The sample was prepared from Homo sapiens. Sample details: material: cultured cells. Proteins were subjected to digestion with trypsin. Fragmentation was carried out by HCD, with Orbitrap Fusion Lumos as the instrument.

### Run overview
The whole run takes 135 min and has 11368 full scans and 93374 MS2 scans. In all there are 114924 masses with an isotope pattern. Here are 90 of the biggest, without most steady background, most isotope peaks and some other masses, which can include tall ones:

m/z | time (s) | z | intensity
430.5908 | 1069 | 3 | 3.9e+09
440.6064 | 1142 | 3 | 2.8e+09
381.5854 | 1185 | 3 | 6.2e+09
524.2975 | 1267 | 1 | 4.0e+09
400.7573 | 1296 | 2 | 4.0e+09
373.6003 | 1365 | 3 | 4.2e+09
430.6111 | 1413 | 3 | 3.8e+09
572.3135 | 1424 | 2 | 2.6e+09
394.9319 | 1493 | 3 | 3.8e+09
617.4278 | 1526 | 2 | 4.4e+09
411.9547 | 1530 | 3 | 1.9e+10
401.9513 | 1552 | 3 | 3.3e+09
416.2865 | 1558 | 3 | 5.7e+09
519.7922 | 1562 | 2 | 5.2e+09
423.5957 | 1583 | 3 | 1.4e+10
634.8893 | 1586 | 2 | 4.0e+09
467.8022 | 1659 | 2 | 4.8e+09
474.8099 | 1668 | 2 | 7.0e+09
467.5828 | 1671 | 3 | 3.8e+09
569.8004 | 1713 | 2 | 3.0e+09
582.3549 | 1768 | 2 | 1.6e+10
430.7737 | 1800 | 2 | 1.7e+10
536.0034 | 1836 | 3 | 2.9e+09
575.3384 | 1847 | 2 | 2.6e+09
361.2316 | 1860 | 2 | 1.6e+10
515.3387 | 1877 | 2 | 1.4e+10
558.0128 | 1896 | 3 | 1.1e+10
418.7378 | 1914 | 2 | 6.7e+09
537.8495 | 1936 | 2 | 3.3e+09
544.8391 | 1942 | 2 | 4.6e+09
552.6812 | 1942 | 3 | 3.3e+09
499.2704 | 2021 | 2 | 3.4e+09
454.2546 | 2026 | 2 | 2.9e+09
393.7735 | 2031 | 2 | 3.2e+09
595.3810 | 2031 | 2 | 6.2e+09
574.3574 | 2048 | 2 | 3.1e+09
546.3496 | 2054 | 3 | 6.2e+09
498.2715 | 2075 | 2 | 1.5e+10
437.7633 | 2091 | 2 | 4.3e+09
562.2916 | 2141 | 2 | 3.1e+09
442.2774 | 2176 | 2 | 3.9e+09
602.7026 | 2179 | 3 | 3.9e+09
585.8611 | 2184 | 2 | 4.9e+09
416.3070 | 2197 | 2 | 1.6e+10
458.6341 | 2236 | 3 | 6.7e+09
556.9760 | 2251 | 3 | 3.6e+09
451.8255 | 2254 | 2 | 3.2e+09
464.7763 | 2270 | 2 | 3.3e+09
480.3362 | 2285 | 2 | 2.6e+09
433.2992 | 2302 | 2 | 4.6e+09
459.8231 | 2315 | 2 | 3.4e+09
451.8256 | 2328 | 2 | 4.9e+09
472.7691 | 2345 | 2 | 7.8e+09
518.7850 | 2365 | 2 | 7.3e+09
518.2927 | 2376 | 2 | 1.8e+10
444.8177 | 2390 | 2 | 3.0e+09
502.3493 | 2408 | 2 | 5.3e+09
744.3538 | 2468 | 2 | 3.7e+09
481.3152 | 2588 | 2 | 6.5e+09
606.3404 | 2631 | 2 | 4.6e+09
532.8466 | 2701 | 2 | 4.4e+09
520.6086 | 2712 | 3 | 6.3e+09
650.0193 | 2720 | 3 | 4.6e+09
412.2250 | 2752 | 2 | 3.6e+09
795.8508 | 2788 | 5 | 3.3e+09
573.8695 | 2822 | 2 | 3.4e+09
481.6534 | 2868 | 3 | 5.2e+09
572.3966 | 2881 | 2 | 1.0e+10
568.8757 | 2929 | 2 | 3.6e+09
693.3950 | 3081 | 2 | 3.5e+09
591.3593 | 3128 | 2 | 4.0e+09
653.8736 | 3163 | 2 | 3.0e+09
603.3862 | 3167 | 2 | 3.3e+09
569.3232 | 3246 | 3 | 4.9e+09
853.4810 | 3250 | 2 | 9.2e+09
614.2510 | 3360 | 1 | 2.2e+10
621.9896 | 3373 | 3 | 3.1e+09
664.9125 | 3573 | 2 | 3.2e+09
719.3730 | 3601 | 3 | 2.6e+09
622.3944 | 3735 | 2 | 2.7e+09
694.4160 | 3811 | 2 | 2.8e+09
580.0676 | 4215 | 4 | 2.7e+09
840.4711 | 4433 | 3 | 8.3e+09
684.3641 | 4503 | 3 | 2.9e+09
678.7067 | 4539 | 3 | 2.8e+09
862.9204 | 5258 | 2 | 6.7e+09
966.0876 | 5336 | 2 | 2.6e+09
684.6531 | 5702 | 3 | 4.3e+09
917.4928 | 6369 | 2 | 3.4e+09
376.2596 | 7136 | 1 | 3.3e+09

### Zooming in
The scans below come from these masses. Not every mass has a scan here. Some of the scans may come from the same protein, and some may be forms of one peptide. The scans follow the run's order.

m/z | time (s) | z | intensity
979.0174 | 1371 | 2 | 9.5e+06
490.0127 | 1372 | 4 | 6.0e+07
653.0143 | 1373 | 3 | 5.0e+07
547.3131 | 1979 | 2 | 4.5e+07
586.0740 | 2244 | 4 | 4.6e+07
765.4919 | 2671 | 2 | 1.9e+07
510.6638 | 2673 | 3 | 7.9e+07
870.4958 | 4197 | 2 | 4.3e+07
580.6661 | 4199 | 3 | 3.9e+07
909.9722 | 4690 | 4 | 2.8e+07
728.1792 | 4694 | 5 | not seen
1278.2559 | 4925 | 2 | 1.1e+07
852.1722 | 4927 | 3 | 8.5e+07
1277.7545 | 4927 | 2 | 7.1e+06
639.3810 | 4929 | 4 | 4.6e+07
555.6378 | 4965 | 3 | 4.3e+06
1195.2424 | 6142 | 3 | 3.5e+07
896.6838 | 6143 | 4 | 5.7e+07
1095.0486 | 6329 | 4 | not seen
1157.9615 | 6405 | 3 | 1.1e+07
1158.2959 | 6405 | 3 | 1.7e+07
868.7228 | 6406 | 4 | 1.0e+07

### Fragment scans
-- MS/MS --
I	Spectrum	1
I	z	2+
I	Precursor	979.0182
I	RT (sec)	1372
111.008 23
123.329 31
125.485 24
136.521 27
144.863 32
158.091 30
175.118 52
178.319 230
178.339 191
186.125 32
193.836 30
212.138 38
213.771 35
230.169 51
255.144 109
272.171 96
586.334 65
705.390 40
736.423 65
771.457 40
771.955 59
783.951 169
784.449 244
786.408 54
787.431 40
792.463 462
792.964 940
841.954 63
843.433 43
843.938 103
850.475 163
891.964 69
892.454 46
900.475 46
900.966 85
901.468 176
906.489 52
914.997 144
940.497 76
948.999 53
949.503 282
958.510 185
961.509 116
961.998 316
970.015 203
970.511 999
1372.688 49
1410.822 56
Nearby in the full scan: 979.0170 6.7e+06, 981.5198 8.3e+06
Ranking:
#1 EEDIGK(+229.16)NRAEVSQPR | moderate
Source protein: Ubiquitin-like modifier-activating enzyme 1 (UBA1, P22314), if the peptide is right
Peak identities: y1 = 175.118; y2 = 272.171; y5 = 586.334; y7 = 786.408; y12 2+ = 792.463; b6 = 901.468; b13 2+ = 843.433; b14 2+ = 891.964; y1-NH3 = 158.091; y2-NH3 = 255.144; y12-NH3 2+ = 783.951; precursor-H2O 2+ = 970.015; precursor-NH3 2+ = 970.511; cleaved tag = 230.169; y12-NH3 2+ 13C = 784.449

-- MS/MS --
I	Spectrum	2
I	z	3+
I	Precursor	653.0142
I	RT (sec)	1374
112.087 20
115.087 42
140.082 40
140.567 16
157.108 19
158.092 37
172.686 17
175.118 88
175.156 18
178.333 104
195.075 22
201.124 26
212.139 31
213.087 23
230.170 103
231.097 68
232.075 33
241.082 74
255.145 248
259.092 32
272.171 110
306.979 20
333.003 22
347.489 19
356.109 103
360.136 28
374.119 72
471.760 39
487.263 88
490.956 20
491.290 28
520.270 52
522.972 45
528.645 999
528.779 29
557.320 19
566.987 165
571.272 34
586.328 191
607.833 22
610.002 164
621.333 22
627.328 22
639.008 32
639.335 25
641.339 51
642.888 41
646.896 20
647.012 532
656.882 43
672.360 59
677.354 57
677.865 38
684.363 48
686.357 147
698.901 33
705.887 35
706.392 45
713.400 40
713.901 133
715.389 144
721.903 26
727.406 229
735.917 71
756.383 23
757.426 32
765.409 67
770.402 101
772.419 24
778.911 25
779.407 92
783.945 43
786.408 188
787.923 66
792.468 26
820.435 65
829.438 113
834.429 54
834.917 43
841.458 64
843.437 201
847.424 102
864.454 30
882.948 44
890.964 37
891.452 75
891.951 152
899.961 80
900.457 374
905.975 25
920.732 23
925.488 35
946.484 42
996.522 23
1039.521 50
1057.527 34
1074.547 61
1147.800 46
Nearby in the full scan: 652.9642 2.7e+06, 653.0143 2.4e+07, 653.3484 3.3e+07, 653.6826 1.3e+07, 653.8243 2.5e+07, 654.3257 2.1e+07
Ranking:
#1 EEDIGK(+229.16)NRAEVSQPR | very high
Source protein: Ubiquitin-like modifier-activating enzyme 1 (UBA1, P22314)
Peak identities: y1 = 175.118; y2 = 272.171; y4 = 487.263; y5 = 586.328; y7 = 786.408; y8 2+ = 471.760; y9 2+ = 528.779; y11 2+ = 735.917; y12 2+ = 792.468; y12 3+ = 528.645; y13 3+ = 566.987; y14 3+ = 610.002; b2 = 259.092; b3 = 374.119; b10 2+ = 686.357; b12 2+ = 779.407; b13 2+ = 843.437; b14 2+ = 891.951; y1-H2O = 157.108; y1-NH3 = 158.092; y2-NH3 = 255.145; y8-NH3 = 925.488; y9-NH3 = 1039.521; y9-NH3 2+ = 520.270; y10-NH3 2+ = 698.901; y11-NH3 2+ = 727.406; y12-NH3 2+ = 783.945; y13-NH3 2+ = 841.458; y14-NH3 2+ = 905.975; b2-H2O = 241.082; b3-H2O = 356.109; b10-H2O 2+ = 677.354; b12-H2O 2+ = 770.402; b13-H2O 2+ = 834.429; b13-NH3 2+ = 834.917; b14-H2O 2+ = 882.948; a2 = 231.097; precursor-H2O 3+ = 647.012; imm. R-NH3 = 112.087; cleaved tag = 230.170

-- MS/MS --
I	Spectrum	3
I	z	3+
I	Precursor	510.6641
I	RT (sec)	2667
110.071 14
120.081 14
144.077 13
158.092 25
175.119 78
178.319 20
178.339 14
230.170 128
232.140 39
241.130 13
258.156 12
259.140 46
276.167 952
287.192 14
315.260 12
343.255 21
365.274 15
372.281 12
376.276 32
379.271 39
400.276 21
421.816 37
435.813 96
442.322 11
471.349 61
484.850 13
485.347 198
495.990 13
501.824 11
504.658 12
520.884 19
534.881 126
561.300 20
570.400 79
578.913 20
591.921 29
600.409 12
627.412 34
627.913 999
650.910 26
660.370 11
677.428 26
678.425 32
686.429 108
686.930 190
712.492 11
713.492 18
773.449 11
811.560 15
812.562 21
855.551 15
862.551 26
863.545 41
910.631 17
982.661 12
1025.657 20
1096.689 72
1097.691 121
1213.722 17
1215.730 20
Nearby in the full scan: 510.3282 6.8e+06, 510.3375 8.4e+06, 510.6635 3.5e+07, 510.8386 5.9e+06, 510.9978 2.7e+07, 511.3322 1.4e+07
Ranking:
#1 (+229.16)-GIK(+229.16)LVVADTR | very high
Source protein: Ubiquitin-like modifier-activating enzyme 1 (UBA1, P22314)
Peak identities: y1 = 175.119; y2 = 276.167; y5 = 561.300; y6 = 660.370; y7 = 773.449; b1 = 287.192; b2 = 400.276; b3 2+ = 379.271; b4 2+ = 435.813; b5 2+ = 485.347; b6 2+ = 534.881; b7 2+ = 570.400; b8 2+ = 627.913; y1-NH3 = 158.092; y2-H2O = 258.156; y2-NH3 = 259.140; a2 = 372.281; precursor-H2O 3+ = 504.658; int(IK(+229.16)) = 471.349; cleaved tag = 230.170

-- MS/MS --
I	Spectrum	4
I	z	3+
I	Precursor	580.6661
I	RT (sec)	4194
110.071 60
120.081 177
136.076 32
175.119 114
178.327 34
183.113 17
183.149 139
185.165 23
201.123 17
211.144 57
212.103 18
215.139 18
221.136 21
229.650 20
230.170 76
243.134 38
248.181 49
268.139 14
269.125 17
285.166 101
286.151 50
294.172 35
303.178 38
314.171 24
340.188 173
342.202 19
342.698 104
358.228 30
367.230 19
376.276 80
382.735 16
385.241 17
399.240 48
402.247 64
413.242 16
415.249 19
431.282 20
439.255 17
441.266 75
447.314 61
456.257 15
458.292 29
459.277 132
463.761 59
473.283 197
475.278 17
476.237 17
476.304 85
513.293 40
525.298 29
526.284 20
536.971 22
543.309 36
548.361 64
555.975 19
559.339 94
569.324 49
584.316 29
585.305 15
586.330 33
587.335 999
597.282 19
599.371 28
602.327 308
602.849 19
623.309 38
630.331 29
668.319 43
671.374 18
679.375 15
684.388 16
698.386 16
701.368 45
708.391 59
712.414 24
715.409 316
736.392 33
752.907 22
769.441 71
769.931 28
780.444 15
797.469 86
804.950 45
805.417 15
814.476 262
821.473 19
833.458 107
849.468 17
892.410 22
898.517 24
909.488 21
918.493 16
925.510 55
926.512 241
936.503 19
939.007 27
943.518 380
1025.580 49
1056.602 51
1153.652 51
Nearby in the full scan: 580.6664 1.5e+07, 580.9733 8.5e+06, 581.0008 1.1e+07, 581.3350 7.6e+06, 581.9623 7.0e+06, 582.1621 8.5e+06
Ranking:
#1 (+229.16)-AGTQPLEVLEAVQR | very high
Source protein: Ubiquitin-like modifier-activating enzyme 1 (UBA1, P22314)
Peak identities: y1 = 175.119; y2 = 303.178; y3 = 402.247; y4 = 473.283; y5 = 602.327; y6 = 715.409; y7 = 814.476; y8 = 943.518; y9 = 1056.602; y10 = 1153.652; b2 = 358.228; b3 = 459.277; b4 = 587.335; b5 = 684.388; b6 = 797.469; b7 = 926.512; b8 = 1025.580; y2-H2O = 285.166; y2-NH3 = 286.151; y4-NH3 = 456.257; y5-H2O = 584.316; y5-NH3 = 585.305; y6-NH3 = 698.386; y8-H2O = 925.510; b3-H2O = 441.266; b4-H2O = 569.324; b6-NH3 = 780.444; b7-NH3 = 909.488; a3 = 431.282; a4 = 559.339; a7 = 898.517; int(PL-CO) = 183.149; int(PL) = 211.144; int(LE-CO) = 215.139; int(LE) = 243.134; int(LEA) = 314.171; int(PLE) = 340.188; int(LEV) = 342.202; int(VLEA) = 413.242; int(PLEV) = 439.255; cleaved tag = 230.170

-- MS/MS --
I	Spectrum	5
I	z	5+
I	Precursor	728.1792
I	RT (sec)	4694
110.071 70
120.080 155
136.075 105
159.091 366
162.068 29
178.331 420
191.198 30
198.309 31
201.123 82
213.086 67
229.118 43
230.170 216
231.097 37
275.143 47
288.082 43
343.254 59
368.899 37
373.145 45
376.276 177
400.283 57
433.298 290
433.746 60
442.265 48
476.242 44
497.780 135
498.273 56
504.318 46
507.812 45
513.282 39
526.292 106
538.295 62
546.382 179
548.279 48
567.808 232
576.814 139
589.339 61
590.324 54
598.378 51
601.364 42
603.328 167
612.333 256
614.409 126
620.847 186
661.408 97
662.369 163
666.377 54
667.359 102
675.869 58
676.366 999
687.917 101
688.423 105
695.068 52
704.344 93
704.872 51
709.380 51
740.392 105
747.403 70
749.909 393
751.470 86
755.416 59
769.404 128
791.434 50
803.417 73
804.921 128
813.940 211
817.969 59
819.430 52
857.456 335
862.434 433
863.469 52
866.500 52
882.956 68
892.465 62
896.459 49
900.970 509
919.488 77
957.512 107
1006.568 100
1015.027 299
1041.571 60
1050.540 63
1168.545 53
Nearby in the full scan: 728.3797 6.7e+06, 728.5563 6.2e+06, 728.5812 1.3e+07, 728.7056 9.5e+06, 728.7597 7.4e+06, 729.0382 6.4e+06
Ranking:
#1 (+229.16)-AVTLHDQGTAQWADLSSQFYLREEDIGK(+229.16) | very high
Source protein: Ubiquitin-like modifier-activating enzyme 1 (UBA1, P22314)
Peak identities: y1 = 376.276; y2 = 433.298; y3 = 546.382; y4 = 661.408; y6 = 919.488; y10 2+ = 749.909; y11 2+ = 813.940; y12 2+ = 857.456; y13 2+ = 900.970; y14 2+ = 957.512; y15 2+ = 1015.027; y16 2+ = 1050.540; b4 = 614.409; b5 = 751.470; b6 = 866.500; b6 2+ = 433.746; b7 2+ = 497.780; b8 2+ = 526.292; b9 2+ = 576.814; b10 2+ = 612.333; b11 2+ = 676.366; b12 2+ = 769.404; b13 2+ = 804.921; b14 2+ = 862.434; y13-NH3 2+ = 892.465; b9-H2O 2+ = 567.808; b10-H2O 2+ = 603.328; b11-H2O 2+ = 667.359; int(VT) = 201.123; int(DL) = 229.118; imm. H = 110.071; imm. F = 120.080; imm. Y = 136.075; imm. W = 159.091; cleaved tag = 230.170

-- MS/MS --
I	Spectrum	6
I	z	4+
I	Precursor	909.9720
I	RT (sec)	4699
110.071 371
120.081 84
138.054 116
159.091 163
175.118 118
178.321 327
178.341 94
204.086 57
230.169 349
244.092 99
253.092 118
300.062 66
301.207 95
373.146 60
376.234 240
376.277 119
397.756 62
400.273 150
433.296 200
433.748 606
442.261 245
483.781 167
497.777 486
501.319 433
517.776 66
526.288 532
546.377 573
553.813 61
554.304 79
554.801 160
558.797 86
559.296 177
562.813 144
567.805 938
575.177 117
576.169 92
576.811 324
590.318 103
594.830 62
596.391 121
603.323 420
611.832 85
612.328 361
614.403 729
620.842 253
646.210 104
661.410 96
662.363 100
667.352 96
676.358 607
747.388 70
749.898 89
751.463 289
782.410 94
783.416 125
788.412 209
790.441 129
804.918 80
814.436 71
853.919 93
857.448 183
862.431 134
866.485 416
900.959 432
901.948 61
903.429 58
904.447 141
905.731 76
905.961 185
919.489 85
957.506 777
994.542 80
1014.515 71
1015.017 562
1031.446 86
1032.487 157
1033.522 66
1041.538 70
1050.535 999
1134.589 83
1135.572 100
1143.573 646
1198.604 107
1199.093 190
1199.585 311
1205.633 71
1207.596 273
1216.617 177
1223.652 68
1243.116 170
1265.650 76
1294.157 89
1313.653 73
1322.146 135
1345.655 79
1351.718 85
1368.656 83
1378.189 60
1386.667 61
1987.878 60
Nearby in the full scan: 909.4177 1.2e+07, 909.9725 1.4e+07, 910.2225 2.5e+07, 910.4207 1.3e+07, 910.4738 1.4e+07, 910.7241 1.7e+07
Same neutral mass as scan 5, at another charge and at about the same time. Recurring here: that scan's y4, y6, y10 2+, y12 2+, y13 2+, y14 2+, y15 2+ and y16 2+.
Ranking:
#1 (+229.16)-AVTLHDQGTAQWADLSSQFYLREEDIGK(+229.16) | very high
Source protein: Ubiquitin-like modifier-activating enzyme 1 (UBA1, P22314)
Peak identities: y1 = 376.277; y2 = 433.296; y3 = 546.377; y4 = 661.410; y5 = 790.441; y6 = 919.489; y10 2+ = 749.898; y12 2+ = 857.448; y13 2+ = 900.959; y14 2+ = 957.506; y15 2+ = 1015.017; y16 2+ = 1050.535; y18 2+ = 1207.596; y19 2+ = 1243.116; y21 2+ = 1322.146; b1 = 301.207; b2 = 400.273; b3 = 501.319; b4 = 614.403; b5 = 751.463; b5 2+ = 376.234; b6 = 866.485; b6 2+ = 433.748; b7 = 994.542; b7 2+ = 497.777; b8 2+ = 526.288; b9 2+ = 576.811; b10 = 1223.652; b10 2+ = 612.328; b11 = 1351.718; b11 2+ = 676.358; b13 2+ = 804.918; b14 2+ = 862.431; b19 2+ = 1143.573; y16-H2O 2+ = 1041.538; y18-H2O 2+ = 1198.604; y18-NH3 2+ = 1199.093; y21-NH3 2+ = 1313.653; b4-H2O = 596.391; b8-NH3 2+ = 517.776; b9-H2O = 1134.589; b9-NH3 = 1135.572; b9-H2O 2+ = 567.805; b10-H2O = 1205.633; b10-H2O 2+ = 603.323; b11-H2O 2+ = 667.352; b14-NH3 2+ = 853.919; int(DQ) = 244.092; int(HD) = 253.092; int(WAD) = 373.146; imm. H = 110.071; imm. F = 120.081; imm. W = 159.091; cleaved tag = 230.169; y18-NH3 2+ 13C = 1199.585

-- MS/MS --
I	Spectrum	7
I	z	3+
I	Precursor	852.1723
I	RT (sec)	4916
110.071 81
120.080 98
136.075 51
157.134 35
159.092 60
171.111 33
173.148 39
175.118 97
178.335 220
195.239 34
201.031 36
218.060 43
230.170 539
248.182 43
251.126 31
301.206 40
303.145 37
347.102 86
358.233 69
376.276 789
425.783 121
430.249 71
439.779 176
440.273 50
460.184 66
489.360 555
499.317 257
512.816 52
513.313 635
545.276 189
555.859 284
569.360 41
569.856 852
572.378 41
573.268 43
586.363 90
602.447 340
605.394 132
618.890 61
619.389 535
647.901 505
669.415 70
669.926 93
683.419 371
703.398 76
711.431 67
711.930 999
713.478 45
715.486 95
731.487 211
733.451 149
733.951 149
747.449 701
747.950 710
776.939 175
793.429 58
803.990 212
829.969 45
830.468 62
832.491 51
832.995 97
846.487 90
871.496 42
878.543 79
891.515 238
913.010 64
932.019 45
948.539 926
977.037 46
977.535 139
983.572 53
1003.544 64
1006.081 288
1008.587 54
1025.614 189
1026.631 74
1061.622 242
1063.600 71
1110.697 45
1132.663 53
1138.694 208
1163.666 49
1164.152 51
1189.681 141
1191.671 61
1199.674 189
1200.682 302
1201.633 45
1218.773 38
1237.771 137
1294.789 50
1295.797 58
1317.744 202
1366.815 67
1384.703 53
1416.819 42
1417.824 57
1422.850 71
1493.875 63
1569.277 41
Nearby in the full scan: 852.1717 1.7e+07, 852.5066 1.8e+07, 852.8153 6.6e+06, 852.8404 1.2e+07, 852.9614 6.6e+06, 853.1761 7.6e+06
Ranking:
#1 (+229.16)-QK(+229.16)YFLVGAGAIGC(+57.02)ELLK(+229.16) | very high
Source protein: Ubiquitin-like modifier-activating enzyme 1 (UBA1, P22314)
Peak identities: y1 = 376.276; y2 = 489.360; y3 = 602.447; y4 = 731.487; y5 = 891.515; y6 = 948.539; y7 = 1061.622; y8 = 1132.663; y9 = 1189.681; y11 = 1317.744; y12 = 1416.819; b2 = 715.486; b3 = 878.543; b3 2+ = 439.779; b4 = 1025.614; b4 2+ = 513.313; b5 = 1138.694; b5 2+ = 569.856; b6 = 1237.771; b6 2+ = 619.389; b7 = 1294.789; b7 2+ = 647.901; b8 2+ = 683.419; b9 = 1422.850; b9 2+ = 711.930; b10 = 1493.875; b10 2+ = 747.449; b11 2+ = 803.990; b14 2+ = 977.037; y4-H2O = 713.478; y14-NH3 2+ = 830.468; b4-NH3 = 1008.587; int(GC(+57.02)) = 218.060; int(GC(+57.02)E) = 347.102; int(IGC(+57.02)E) = 460.184; imm. F = 120.080; imm. Y = 136.075; cleaved tag = 230.170; b10 2+ 13C = 747.950; b7 13C = 1295.797; y12 13C = 1417.824

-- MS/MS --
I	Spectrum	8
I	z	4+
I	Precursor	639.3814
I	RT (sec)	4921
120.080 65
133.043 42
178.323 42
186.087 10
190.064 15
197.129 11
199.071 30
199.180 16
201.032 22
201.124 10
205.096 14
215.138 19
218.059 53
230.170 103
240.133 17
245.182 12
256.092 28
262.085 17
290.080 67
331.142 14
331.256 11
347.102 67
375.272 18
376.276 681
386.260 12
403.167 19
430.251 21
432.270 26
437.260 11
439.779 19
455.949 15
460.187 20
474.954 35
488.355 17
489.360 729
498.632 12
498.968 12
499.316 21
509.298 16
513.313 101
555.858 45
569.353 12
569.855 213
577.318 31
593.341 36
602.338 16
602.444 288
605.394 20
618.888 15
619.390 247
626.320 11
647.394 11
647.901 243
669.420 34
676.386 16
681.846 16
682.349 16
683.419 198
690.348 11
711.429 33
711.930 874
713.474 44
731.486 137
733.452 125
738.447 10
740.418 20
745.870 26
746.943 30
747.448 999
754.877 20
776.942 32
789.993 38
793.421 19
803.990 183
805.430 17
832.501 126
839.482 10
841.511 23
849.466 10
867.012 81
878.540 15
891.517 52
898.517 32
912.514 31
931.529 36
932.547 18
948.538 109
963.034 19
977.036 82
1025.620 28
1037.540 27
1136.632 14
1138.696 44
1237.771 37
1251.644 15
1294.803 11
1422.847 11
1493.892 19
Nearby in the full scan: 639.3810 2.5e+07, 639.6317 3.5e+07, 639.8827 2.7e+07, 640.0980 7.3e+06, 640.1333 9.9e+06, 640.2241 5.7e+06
Same neutral mass as scan 7, at another charge and at about the same time. Recurring here: that scan's b11 2+, b14 2+, y1, y2, y3, y4, y5 and y6.
Ranking:
#1 (+229.16)-QK(+229.16)YFLVGAGAIGC(+57.02)ELLK(+229.16) | very high
Source protein: Ubiquitin-like modifier-activating enzyme 1 (UBA1, P22314)
Peak identities: y1 = 376.276; y2 = 489.360; y2 2+ = 245.182; y3 = 602.444; y4 = 731.486; y5 = 891.517; y6 = 948.538; b3 2+ = 439.779; b4 = 1025.620; b4 2+ = 513.313; b5 = 1138.696; b5 2+ = 569.855; b6 = 1237.771; b6 2+ = 619.390; b7 = 1294.803; b7 2+ = 647.901; b8 2+ = 683.419; b9 = 1422.847; b9 2+ = 711.930; b10 = 1493.892; b10 2+ = 747.448; b11 2+ = 803.990; b12 2+ = 832.501; b13 2+ = 912.514; b14 2+ = 977.036; y4-H2O = 713.474; y5-H2O 2+ = 437.260; b10-H2O 2+ = 738.447; int(GAG) = 186.087; int(GC(+57.02)-CO) = 190.064; int(GC(+57.02)) = 218.059; int(C(+57.02)E-CO) = 262.085; int(C(+57.02)E) = 290.080; int(IGC(+57.02)) = 331.142; int(GC(+57.02)E) = 347.102; int(C(+57.02)EL) = 403.167; int(IGC(+57.02)E) = 460.187; imm. F = 120.080; imm. C(cam) = 133.043; cleaved tag = 230.170

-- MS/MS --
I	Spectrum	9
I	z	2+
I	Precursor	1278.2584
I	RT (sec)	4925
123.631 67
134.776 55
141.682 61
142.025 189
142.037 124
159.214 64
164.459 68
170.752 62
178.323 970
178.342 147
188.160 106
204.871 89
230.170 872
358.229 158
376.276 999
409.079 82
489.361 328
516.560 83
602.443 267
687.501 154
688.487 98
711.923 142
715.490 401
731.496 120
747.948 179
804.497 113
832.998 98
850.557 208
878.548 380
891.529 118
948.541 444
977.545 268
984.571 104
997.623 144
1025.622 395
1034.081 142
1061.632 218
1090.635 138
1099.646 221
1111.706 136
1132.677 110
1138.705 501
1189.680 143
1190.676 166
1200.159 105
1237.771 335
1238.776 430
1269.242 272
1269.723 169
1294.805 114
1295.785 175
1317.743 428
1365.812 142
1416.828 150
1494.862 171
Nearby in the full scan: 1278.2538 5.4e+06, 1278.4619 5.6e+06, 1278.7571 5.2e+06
Ranking:
#1 (+229.16)-QK(+229.16)YFLVGAGAIGC(+57.02)ELLK(+229.16) at M+1 | very high
Source protein: Ubiquitin-like modifier-activating enzyme 1 (UBA1, P22314)
Peak identities: y1 = 376.276; y2 = 489.361; y3 = 602.443; y4 = 731.496; y5 = 891.529; y6 = 948.541; y7 = 1061.632; y8 = 1132.677; y9 = 1189.680; y11 = 1317.743; y12 = 1416.828; b1 = 358.229; b2 = 715.490; b3 = 878.548; b4 = 1025.622; b5 = 1138.705; b6 = 1237.771; b7 = 1294.805; b8 = 1365.812; b9 2+ = 711.923; y16-NH3 2+ = 1090.635; a2 = 687.501; a3 = 850.557; a4 = 997.623; precursor-NH3 2+ = 1269.242; cleaved tag = 230.170; y9 13C = 1190.676; b6 13C = 1238.776

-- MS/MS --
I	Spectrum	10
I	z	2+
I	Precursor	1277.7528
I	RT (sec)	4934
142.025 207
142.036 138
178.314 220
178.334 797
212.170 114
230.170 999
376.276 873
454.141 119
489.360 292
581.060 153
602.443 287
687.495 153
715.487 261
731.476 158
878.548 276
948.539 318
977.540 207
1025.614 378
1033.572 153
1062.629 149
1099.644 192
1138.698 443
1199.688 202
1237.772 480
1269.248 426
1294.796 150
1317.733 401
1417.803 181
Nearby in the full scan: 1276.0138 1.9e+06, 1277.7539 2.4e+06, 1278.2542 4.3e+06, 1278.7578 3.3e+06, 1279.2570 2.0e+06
Same neutral mass as scan 7, in a different charge state and at about the same time. The peaks in common include scan 7's b6, b7, y1, y2, y3, y4, y6 and y11.
Ranking:
#1 (+229.16)-QK(+229.16)YFLVGAGAIGC(+57.02)ELLK(+229.16) | very high
Source protein: Ubiquitin-like modifier-activating enzyme 1 (UBA1, P22314)
Peak identities: y1 = 376.276; y2 = 489.360; y3 = 602.443; y4 = 731.476; y6 = 948.539; y11 = 1317.733; b2 = 715.487; b3 = 878.548; b4 = 1025.614; b5 = 1138.698; b6 = 1237.772; b7 = 1294.796; b15 2+ = 1033.572; a2 = 687.495; precursor-NH3 2+ = 1269.248; cleaved tag = 230.170

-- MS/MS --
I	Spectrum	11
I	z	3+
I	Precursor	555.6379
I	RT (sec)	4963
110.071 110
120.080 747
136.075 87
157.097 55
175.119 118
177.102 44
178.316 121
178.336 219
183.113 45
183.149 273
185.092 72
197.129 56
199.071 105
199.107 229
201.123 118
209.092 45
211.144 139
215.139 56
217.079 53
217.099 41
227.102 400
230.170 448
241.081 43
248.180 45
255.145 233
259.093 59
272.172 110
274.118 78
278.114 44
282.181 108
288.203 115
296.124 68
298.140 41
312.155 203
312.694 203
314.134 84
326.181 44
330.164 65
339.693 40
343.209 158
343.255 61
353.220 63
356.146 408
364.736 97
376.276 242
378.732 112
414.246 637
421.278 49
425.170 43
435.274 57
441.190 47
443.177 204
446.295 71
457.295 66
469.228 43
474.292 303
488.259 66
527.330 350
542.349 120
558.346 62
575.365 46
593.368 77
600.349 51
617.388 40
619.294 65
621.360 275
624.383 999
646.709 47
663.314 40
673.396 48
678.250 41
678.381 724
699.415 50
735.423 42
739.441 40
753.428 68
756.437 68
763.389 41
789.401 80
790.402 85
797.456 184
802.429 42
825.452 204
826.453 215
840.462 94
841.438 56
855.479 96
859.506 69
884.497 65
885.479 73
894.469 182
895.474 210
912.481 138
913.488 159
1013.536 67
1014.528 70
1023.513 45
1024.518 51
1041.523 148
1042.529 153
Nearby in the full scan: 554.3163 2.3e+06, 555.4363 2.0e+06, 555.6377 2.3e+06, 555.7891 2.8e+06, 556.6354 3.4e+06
Ranking:
#1 (+229.16)-PFFGFSEPLAAPR | very high
Source protein: Ubiquitin-like modifier-activating enzyme 1 (UBA1, P22314)
Peak identities: y1 = 175.119; y2 = 272.172; y3 = 343.209; y4 = 414.246; y5 = 527.330; y6 = 624.383; y6 2+ = 312.694; y7 = 753.428; y8 = 840.462; b2 = 474.292; b3 = 621.360; b4 = 678.381; b5 = 825.452; b6 = 912.481; b7 = 1041.523; y2-NH3 = 255.145; y3-NH3 = 326.181; b6-H2O = 894.469; b7-H2O = 1023.513; a2 = 446.295; a3 = 593.368; a5 = 797.456; a7 = 1013.536; int(PL-CO) = 183.149; int(EP-CO) = 199.107; int(EP-H2O) = 209.092; int(PL) = 211.144; int(EP) = 227.102; int(PLA) = 282.181; int(SEP-H2O) = 296.124; int(SEP) = 314.134; int(PLAA) = 353.220; imm. F = 120.080; cleaved tag = 230.170; b5 13C = 826.453; b6 13C = 913.488; b7-H2O 13C = 1024.518; b7 13C = 1042.529

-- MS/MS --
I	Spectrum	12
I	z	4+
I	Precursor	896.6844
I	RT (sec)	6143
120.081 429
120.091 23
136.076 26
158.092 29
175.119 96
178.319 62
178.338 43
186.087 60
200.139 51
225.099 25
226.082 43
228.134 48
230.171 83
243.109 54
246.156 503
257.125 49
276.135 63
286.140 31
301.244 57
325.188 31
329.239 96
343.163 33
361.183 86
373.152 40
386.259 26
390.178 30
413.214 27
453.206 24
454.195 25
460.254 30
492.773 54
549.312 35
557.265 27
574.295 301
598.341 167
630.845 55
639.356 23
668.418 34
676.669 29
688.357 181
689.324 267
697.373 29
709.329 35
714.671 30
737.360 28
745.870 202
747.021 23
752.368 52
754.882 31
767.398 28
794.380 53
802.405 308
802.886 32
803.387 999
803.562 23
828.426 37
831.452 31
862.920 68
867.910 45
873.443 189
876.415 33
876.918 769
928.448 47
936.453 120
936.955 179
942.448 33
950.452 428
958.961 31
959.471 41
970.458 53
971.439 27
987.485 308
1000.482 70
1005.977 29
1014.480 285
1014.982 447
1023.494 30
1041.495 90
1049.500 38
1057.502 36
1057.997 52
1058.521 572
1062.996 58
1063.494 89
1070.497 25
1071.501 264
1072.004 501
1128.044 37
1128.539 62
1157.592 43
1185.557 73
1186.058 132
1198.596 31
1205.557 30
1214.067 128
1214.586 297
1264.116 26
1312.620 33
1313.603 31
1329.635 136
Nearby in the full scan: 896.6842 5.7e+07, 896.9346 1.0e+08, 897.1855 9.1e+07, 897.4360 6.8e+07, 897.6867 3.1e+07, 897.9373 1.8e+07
Ranking:
#1 (+229.16)-VGPDTERIYDDDFFQNLDGVANALDNVDAR | very high
Source protein: Ubiquitin-like modifier-activating enzyme 1 (UBA1, P22314)
Peak identities: y1 = 175.119; y2 = 246.156; y3 = 361.183; y4 = 460.254; y5 = 574.295; y6 = 689.324; y7 = 802.405; y8 = 873.443; y9 = 987.485; y10 = 1058.521; y11 = 1157.592; y13 = 1329.635; b1 = 329.239; b2 = 386.259; b4 = 598.341; b6 = 828.426; b7 2+ = 492.773; b8 2+ = 549.312; b9 2+ = 630.845; b10 2+ = 688.357; b11 2+ = 745.870; b12 2+ = 803.387; b13 2+ = 876.918; b14 2+ = 950.452; b15 2+ = 1014.480; b16 2+ = 1071.501; b17 2+ = 1128.044; b18 2+ = 1185.557; b19 2+ = 1214.067; y1-NH3 = 158.092; y5-NH3 = 557.265; y9-NH3 = 970.458; y10-NH3 = 1041.495; y13-NH3 = 1312.620; b11-NH3 2+ = 737.360; b12-H2O 2+ = 794.380; b13-H2O 2+ = 867.910; b15-NH3 2+ = 1005.977; b16-NH3 2+ = 1062.996; b19-NH3 2+ = 1205.557; a1 = 301.244; int(AN) = 186.087; int(NL-CO) = 200.139; int(NL) = 228.134; int(QN) = 243.109; int(ANA) = 257.125; int(FQ) = 276.135; int(LDG) = 286.140; int(NLD) = 343.163; int(FQN) = 390.178; imm. F = 120.081; imm. Y = 136.076; cleaved tag = 230.171; b15 2+ 13C = 1014.982; b16-NH3 2+ 13C = 1063.494; b16 2+ 13C = 1072.004; b17 2+ 13C = 1128.539; b18 2+ 13C = 1186.058

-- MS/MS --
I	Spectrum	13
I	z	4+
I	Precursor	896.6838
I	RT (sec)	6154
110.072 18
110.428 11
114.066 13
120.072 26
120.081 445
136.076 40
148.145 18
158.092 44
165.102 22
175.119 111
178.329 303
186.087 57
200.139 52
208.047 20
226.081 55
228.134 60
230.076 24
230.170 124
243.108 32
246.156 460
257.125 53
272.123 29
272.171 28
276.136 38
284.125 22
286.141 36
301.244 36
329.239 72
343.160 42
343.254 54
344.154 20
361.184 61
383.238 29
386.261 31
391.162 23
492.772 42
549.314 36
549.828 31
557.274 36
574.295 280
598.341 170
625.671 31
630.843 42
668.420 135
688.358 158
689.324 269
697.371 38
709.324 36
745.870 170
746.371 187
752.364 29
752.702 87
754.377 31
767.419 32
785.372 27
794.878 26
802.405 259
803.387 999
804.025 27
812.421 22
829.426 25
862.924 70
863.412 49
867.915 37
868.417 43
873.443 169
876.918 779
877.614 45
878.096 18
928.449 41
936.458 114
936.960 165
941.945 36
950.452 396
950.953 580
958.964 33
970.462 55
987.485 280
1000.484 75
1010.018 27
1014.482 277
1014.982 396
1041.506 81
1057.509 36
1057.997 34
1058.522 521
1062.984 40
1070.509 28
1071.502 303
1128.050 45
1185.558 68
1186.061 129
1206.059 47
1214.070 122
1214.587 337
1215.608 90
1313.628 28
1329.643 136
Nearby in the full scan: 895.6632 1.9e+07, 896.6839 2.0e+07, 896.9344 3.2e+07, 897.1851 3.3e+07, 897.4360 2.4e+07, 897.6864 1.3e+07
The same precursor as scan 12 and at about the same time. The peaks in common include that scan's y3, y5, y6, y7, y8, y9, y10 and y13.
Ranking:
#1 (+229.16)-VGPDTERIYDDDFFQNLDGVANALDNVDAR | very high
Source protein: Ubiquitin-like modifier-activating enzyme 1 (UBA1, P22314)
Peak identities: y1 = 175.119; y2 = 246.156; y3 = 361.184; y5 = 574.295; y6 = 689.324; y7 = 802.405; y8 = 873.443; y9 = 987.485; y10 = 1058.522; y13 = 1329.643; b1 = 329.239; b2 = 386.261; b4 = 598.341; b7 2+ = 492.772; b8 2+ = 549.314; b9 2+ = 630.843; b10 2+ = 688.358; b11 2+ = 745.870; b12 2+ = 803.387; b13 2+ = 876.918; b14 2+ = 950.452; b15 2+ = 1014.482; b16 2+ = 1071.502; b17 2+ = 1128.050; b18 2+ = 1185.558; b19 2+ = 1214.070; y1-NH3 = 158.092; y3-NH3 = 344.154; y5-NH3 = 557.274; y7-NH3 = 785.372; y9-NH3 = 970.462; y10-NH3 = 1041.506; b12-NH3 2+ = 794.878; b13-H2O 2+ = 867.915; b14-NH3 2+ = 941.945; b16-NH3 2+ = 1062.984; a1 = 301.244; int(AN) = 186.087; int(NL-CO) = 200.139; int(NL) = 228.134; int(DN) = 230.076; int(QN) = 243.108; int(ANA) = 257.125; int(DGV) = 272.123; int(FQ) = 276.136; int(LDG) = 286.141; int(NLD) = 343.160; imm. F = 120.081; imm. Y = 136.076; cleaved tag = 230.170; b11 2+ 13C = 746.371; b13-H2O 2+ 13C = 868.417; b14 2+ 13C = 950.953; b15 2+ 13C = 1014.982; b18 2+ 13C = 1186.061

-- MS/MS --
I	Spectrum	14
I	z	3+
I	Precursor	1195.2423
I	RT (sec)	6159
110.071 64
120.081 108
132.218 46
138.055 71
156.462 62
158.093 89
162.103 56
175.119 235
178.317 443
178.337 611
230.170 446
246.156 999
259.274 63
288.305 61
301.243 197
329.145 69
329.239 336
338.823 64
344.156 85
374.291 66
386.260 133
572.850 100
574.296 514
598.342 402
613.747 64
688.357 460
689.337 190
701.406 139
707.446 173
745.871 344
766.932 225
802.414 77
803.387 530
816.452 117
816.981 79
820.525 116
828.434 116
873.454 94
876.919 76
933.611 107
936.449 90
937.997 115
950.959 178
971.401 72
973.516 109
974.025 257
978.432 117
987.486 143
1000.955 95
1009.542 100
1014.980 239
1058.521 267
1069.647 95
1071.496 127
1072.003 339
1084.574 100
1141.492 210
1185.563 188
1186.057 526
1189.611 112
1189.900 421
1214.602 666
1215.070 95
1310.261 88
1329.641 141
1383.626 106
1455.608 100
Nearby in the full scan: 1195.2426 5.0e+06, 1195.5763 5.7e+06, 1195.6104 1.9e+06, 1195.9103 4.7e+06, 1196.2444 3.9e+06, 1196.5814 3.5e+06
Same neutral mass as scan 13, at another charge and at about the same time. Shared peaks include that scan's y1, y2, y5, y7, y8, y9, y10 and y13.
Ranking:
#1 (+229.16)-VGPDTERIYDDDFFQNLDGVANALDNVDAR | very high
Source protein: Ubiquitin-like modifier-activating enzyme 1 (UBA1, P22314)
Peak identities: y1 = 175.119; y2 = 246.156; y5 = 574.296; y7 = 802.414; y8 = 873.454; y9 = 987.486; y10 = 1058.521; y12 = 1214.602; y13 = 1329.641; b1 = 329.239; b2 = 386.260; b4 = 598.342; b6 = 828.434; b10 2+ = 688.357; b11 2+ = 745.871; b12 2+ = 803.387; b13 2+ = 876.919; b16 2+ = 1071.496; b18 2+ = 1185.563; y1-NH3 = 158.093; y3-NH3 = 344.156; a1 = 301.243; int(DNV) = 329.145; imm. F = 120.081; cleaved tag = 230.170

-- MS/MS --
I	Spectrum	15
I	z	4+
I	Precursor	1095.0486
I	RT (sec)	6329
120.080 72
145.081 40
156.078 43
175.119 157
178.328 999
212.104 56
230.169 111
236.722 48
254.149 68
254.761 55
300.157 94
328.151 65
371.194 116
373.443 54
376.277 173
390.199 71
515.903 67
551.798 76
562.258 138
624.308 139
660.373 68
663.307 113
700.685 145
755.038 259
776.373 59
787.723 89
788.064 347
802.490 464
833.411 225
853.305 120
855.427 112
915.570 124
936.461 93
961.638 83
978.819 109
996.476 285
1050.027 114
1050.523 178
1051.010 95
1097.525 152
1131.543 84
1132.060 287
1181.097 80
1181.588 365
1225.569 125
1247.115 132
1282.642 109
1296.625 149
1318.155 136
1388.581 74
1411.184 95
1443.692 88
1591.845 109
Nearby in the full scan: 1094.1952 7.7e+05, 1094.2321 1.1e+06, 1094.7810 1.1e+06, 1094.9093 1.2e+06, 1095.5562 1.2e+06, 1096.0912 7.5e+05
Ranking:
#1 (+229.16)-C(+57.02)PHPLTFDVNNPLHLDYVMAAANLFAQTYGLTGSQDR at M+1 | moderate
#2 (+229.16)-C(+57.02)PHPLTFDVNNPLHLDYVMAAAN(+0.98)LFAQTYGLTGSQDR | very low
Source protein: Ubiquitin-like modifier-activating enzyme 1 (UBA1, P22314)
Peak identities (top candidate): y1 = 175.119; y5 = 562.258; y6 = 663.307; y8 = 833.411; y9 = 996.476; y10 = 1097.525; y11 = 1225.569; y12 = 1296.625; y13 = 1443.692; b1 = 390.199; b3 = 624.308; b14 2+ = 936.461; b16 2+ = 1050.523; b16 3+ = 700.685; b17 2+ = 1132.060; b17 3+ = 755.038; b18 2+ = 1181.588; b18 3+ = 788.064; b19 2+ = 1247.115; b20 2+ = 1282.642; b20 3+ = 855.427; b21 2+ = 1318.155; int(NP) = 212.104; imm. F = 120.080; cleaved tag = 230.169

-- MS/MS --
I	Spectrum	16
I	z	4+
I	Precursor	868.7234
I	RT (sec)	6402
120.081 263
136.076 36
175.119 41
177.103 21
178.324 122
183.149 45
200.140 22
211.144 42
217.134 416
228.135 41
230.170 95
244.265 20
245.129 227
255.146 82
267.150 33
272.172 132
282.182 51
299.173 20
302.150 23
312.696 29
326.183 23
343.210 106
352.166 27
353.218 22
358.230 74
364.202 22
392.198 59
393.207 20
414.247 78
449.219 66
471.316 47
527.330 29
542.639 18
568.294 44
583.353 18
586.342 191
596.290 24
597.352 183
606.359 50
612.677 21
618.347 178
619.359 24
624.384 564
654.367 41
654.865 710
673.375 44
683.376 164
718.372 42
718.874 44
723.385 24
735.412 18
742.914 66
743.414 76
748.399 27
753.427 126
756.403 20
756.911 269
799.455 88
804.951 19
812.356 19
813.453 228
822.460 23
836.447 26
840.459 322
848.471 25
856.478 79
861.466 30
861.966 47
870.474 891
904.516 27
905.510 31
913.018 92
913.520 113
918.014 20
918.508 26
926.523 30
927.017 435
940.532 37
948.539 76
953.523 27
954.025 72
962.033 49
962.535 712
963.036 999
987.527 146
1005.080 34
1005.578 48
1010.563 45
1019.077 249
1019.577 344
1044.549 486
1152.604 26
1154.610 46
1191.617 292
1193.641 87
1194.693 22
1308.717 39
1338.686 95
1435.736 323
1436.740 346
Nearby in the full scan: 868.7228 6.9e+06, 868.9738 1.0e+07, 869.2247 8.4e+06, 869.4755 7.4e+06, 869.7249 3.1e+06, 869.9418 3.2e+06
Against scan 11, the neutral mass is about 1806.97 Da heavier. The peaks in common include scan 11's y2, y3, y4, y5, y6, y6 2+, y7 and y8.
Ranking:
#1 (+229.16)-QLDSYK(+229.16)N(+0.98)GFLNLALPFFGFSEPLAAPR | very high
Source protein: Ubiquitin-like modifier-activating enzyme 1 (UBA1, P22314)
Peak identities: y1 = 175.119; y2 = 272.172; y3 = 343.210; y4 = 414.247; y5 = 527.330; y6 = 624.384; y6 2+ = 312.696; y7 = 753.427; y8 = 840.459; y9 = 987.527; y10 = 1044.549; y11 = 1191.617; y12 = 1338.686; y13 = 1435.736; y13 2+ = 718.372; b1 = 358.230; b2 = 471.316; b3 = 586.342; b4 = 673.375; b6 2+ = 597.352; b7 = 1308.717; b7 2+ = 654.865; b8 2+ = 683.376; b9 2+ = 756.911; b10 2+ = 813.453; b11 2+ = 870.474; b12 2+ = 927.017; b13 2+ = 962.535; b14 2+ = 1019.077; y2-NH3 = 255.146; y3-NH3 = 326.183; y7-H2O = 735.412; b9-NH3 2+ = 748.399; b11-H2O 2+ = 861.466; b11-NH3 2+ = 861.966; b12-H2O 2+ = 918.014; b12-NH3 2+ = 918.508; b13-H2O 2+ = 953.523; b13-NH3 2+ = 954.025; b14-NH3 2+ = 1010.563; int(LP-CO) = 183.149; int(LN-CO) = 200.140; int(LP) = 211.144; int(PF-CO) = 217.134; int(LN) = 228.135; int(PF) = 245.129; int(ALP) = 282.182; int(NLA) = 299.173; int(FFG) = 352.166; int(PLAA) = 353.218; int(PFF) = 392.198; int(PFFG) = 449.219; int(PFFGF) = 596.290; int(DSYK(+229.16)) = 723.385; imm. F = 120.081; imm. Y = 136.076; cleaved tag = 230.170; y13 2+ 13C = 718.874; b13 2+ 13C = 963.036; b14 2+ 13C = 1019.577; y13 13C = 1436.740

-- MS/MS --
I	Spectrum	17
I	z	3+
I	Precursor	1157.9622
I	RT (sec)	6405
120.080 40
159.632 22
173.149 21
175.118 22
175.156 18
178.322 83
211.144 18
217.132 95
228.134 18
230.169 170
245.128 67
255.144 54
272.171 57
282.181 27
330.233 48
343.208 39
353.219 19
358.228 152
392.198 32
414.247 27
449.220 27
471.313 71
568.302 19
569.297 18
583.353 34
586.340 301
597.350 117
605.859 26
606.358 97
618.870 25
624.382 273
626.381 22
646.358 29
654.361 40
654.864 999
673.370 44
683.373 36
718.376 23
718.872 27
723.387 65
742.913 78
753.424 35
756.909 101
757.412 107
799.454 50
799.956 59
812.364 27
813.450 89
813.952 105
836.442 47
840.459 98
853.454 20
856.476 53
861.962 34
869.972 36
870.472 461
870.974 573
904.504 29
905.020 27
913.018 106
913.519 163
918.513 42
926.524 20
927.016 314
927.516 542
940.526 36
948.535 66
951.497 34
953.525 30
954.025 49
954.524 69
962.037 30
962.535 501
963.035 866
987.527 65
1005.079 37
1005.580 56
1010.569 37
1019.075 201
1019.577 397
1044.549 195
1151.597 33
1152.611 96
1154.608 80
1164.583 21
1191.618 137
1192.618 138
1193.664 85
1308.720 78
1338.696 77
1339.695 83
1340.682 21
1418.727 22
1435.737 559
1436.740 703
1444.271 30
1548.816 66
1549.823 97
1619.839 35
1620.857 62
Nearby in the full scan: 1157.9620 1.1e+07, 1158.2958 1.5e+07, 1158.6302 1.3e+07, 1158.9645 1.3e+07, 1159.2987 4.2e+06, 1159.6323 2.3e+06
Same neutral mass as scan 16, in a different charge state and at about the same time. Recurring here: scan 16's y7, y8, y9, y10, y11, y12, y13 and y13 2+.
Ranking:
#1 (+229.16)-QLDSYK(+229.16)N(+0.98)GFLNLALPFFGFSEPLAAPR | very high
Source protein: Ubiquitin-like modifier-activating enzyme 1 (UBA1, P22314)
Peak identities: y1 = 175.118; y2 = 272.171; y3 = 343.208; y4 = 414.247; y6 = 624.382; y7 = 753.424; y8 = 840.459; y9 = 987.527; y10 = 1044.549; y11 = 1191.618; y12 = 1338.696; y13 = 1435.737; y13 2+ = 718.376; y14 = 1548.816; b1 = 358.228; b2 = 471.313; b3 = 586.340; b4 = 673.370; b5 = 836.442; b6 2+ = 597.350; b7 = 1308.720; b7 2+ = 654.864; b8 2+ = 683.373; b9 2+ = 756.909; b10 2+ = 813.450; b11 2+ = 870.472; b12 2+ = 927.016; b13 2+ = 962.535; b14 2+ = 1019.075; y2-NH3 = 255.144; b7-NH3 2+ = 646.358; b11-NH3 2+ = 861.962; b13-H2O 2+ = 953.525; b13-NH3 2+ = 954.025; b14-NH3 2+ = 1010.569; a1 = 330.233; int(LP) = 211.144; int(PF-CO) = 217.132; int(LN) = 228.134; int(PF) = 245.128; int(ALP) = 282.181; int(PLAA) = 353.219; int(PFF) = 392.198; int(PFFG) = 449.220; int(DSYK(+229.16)) = 723.387; imm. F = 120.080; cleaved tag = 230.169; y13 2+ 13C = 718.872; b9 2+ 13C = 757.412; b10 2+ 13C = 813.952; b11 2+ 13C = 870.974; b12 2+ 13C = 927.516; b13-NH3 2+ 13C = 954.524; b13 2+ 13C = 963.035; b14 2+ 13C = 1019.577; y11 13C = 1192.618; y12 13C = 1339.695; y13 13C = 1436.740; y14 13C = 1549.823

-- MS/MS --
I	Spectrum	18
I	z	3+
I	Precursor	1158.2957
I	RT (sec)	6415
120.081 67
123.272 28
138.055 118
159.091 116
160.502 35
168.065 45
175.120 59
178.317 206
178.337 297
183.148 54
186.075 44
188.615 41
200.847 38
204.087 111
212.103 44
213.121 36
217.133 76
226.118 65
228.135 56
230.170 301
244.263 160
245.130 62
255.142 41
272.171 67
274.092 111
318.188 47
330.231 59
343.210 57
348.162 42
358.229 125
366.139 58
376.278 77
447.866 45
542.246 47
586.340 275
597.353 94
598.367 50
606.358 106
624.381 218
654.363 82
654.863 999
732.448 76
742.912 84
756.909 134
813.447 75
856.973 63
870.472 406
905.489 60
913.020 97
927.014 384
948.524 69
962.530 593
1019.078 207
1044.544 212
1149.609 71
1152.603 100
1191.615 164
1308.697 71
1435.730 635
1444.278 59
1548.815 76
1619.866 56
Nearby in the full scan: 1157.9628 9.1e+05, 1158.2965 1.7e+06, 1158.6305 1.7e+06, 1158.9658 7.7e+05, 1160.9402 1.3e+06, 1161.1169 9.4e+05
Ranking:
#1 (+229.16)-QLDSYK(+229.16)N(+0.98)GFLNLALPFFGFSEPLAAPR at M+1 | high
Source protein: Ubiquitin-like modifier-activating enzyme 1 (UBA1, P22314)
Peak identities: y1 = 175.120; y2 = 272.171; y3 = 343.210; y6 = 624.381; y10 = 1044.544; y11 = 1191.615; y13 = 1435.730; y14 = 1548.815; y15 = 1619.866; b1 = 358.229; b3 = 586.340; b6 2+ = 597.353; b7 2+ = 654.863; b9 2+ = 756.909; b10 2+ = 813.447; b11 2+ = 870.472; b12 2+ = 927.014; b13 2+ = 962.530; b14 2+ = 1019.078; y2-NH3 = 255.142; a1 = 330.231; int(PF-CO) = 217.133; int(LN) = 228.135; int(PF) = 245.130; imm. F = 120.081; cleaved tag = 230.170

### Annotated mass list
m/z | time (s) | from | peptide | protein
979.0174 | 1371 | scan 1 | EEDIGK(+229.16)NRAEVSQPR (uncertain) | UBA1, if the peptide is right
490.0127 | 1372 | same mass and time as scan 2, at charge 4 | EEDIGK(+229.16)NRAEVSQPR | UBA1
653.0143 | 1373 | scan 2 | EEDIGK(+229.16)NRAEVSQPR | UBA1
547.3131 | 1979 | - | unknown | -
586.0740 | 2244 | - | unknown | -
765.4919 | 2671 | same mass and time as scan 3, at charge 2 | (+229.16)-GIK(+229.16)LVVADTR | UBA1
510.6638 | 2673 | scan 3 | (+229.16)-GIK(+229.16)LVVADTR | UBA1
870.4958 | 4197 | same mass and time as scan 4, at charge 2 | (+229.16)-AGTQPLEVLEAVQR | UBA1
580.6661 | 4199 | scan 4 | (+229.16)-AGTQPLEVLEAVQR | UBA1
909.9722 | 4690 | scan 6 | (+229.16)-AVTLHDQGTAQWADLSSQFYLREEDIGK(+229.16) | UBA1
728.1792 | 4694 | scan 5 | (+229.16)-AVTLHDQGTAQWADLSSQFYLREEDIGK(+229.16) | UBA1
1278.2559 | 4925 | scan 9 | (+229.16)-QK(+229.16)YFLVGAGAIGC(+57.02)ELLK(+229.16) at M+1 | UBA1
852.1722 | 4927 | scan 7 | (+229.16)-QK(+229.16)YFLVGAGAIGC(+57.02)ELLK(+229.16) | UBA1
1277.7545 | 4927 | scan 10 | (+229.16)-QK(+229.16)YFLVGAGAIGC(+57.02)ELLK(+229.16) | UBA1
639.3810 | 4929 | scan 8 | (+229.16)-QK(+229.16)YFLVGAGAIGC(+57.02)ELLK(+229.16) | UBA1
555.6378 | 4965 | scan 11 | (+229.16)-PFFGFSEPLAAPR | UBA1
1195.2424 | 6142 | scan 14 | (+229.16)-VGPDTERIYDDDFFQNLDGVANALDNVDAR | UBA1
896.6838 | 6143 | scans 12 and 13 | (+229.16)-VGPDTERIYDDDFFQNLDGVANALDNVDAR | UBA1
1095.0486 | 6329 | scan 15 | (+229.16)-C(+57.02)PHPLTFDVNNPLHLDYVMAAANLFAQTYGLTGSQDR at M+1 (uncertain) | UBA1
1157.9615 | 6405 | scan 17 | (+229.16)-QLDSYK(+229.16)N(+0.98)GFLNLALPFFGFSEPLAAPR | UBA1
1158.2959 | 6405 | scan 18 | (+229.16)-QLDSYK(+229.16)N(+0.98)GFLNLALPFFGFSEPLAAPR at M+1 | UBA1
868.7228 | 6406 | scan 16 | (+229.16)-QLDSYK(+229.16)N(+0.98)GFLNLALPFFGFSEPLAAPR | UBA1

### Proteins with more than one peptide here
- Scans 2, 3, 4, 5, 6, 7, 8, 9, 10, 11, 12, 13, 14, 15, 16, 17 and 18: 9 peptides of Ubiquitin-like modifier-activating enzyme 1 (UBA1, P22314). These scans cover residues 98-134, 183-192, 469-485, 552-581, 680-693, 748-784 and 918-944 of its 1058 residues. Scan 1 may belong here too.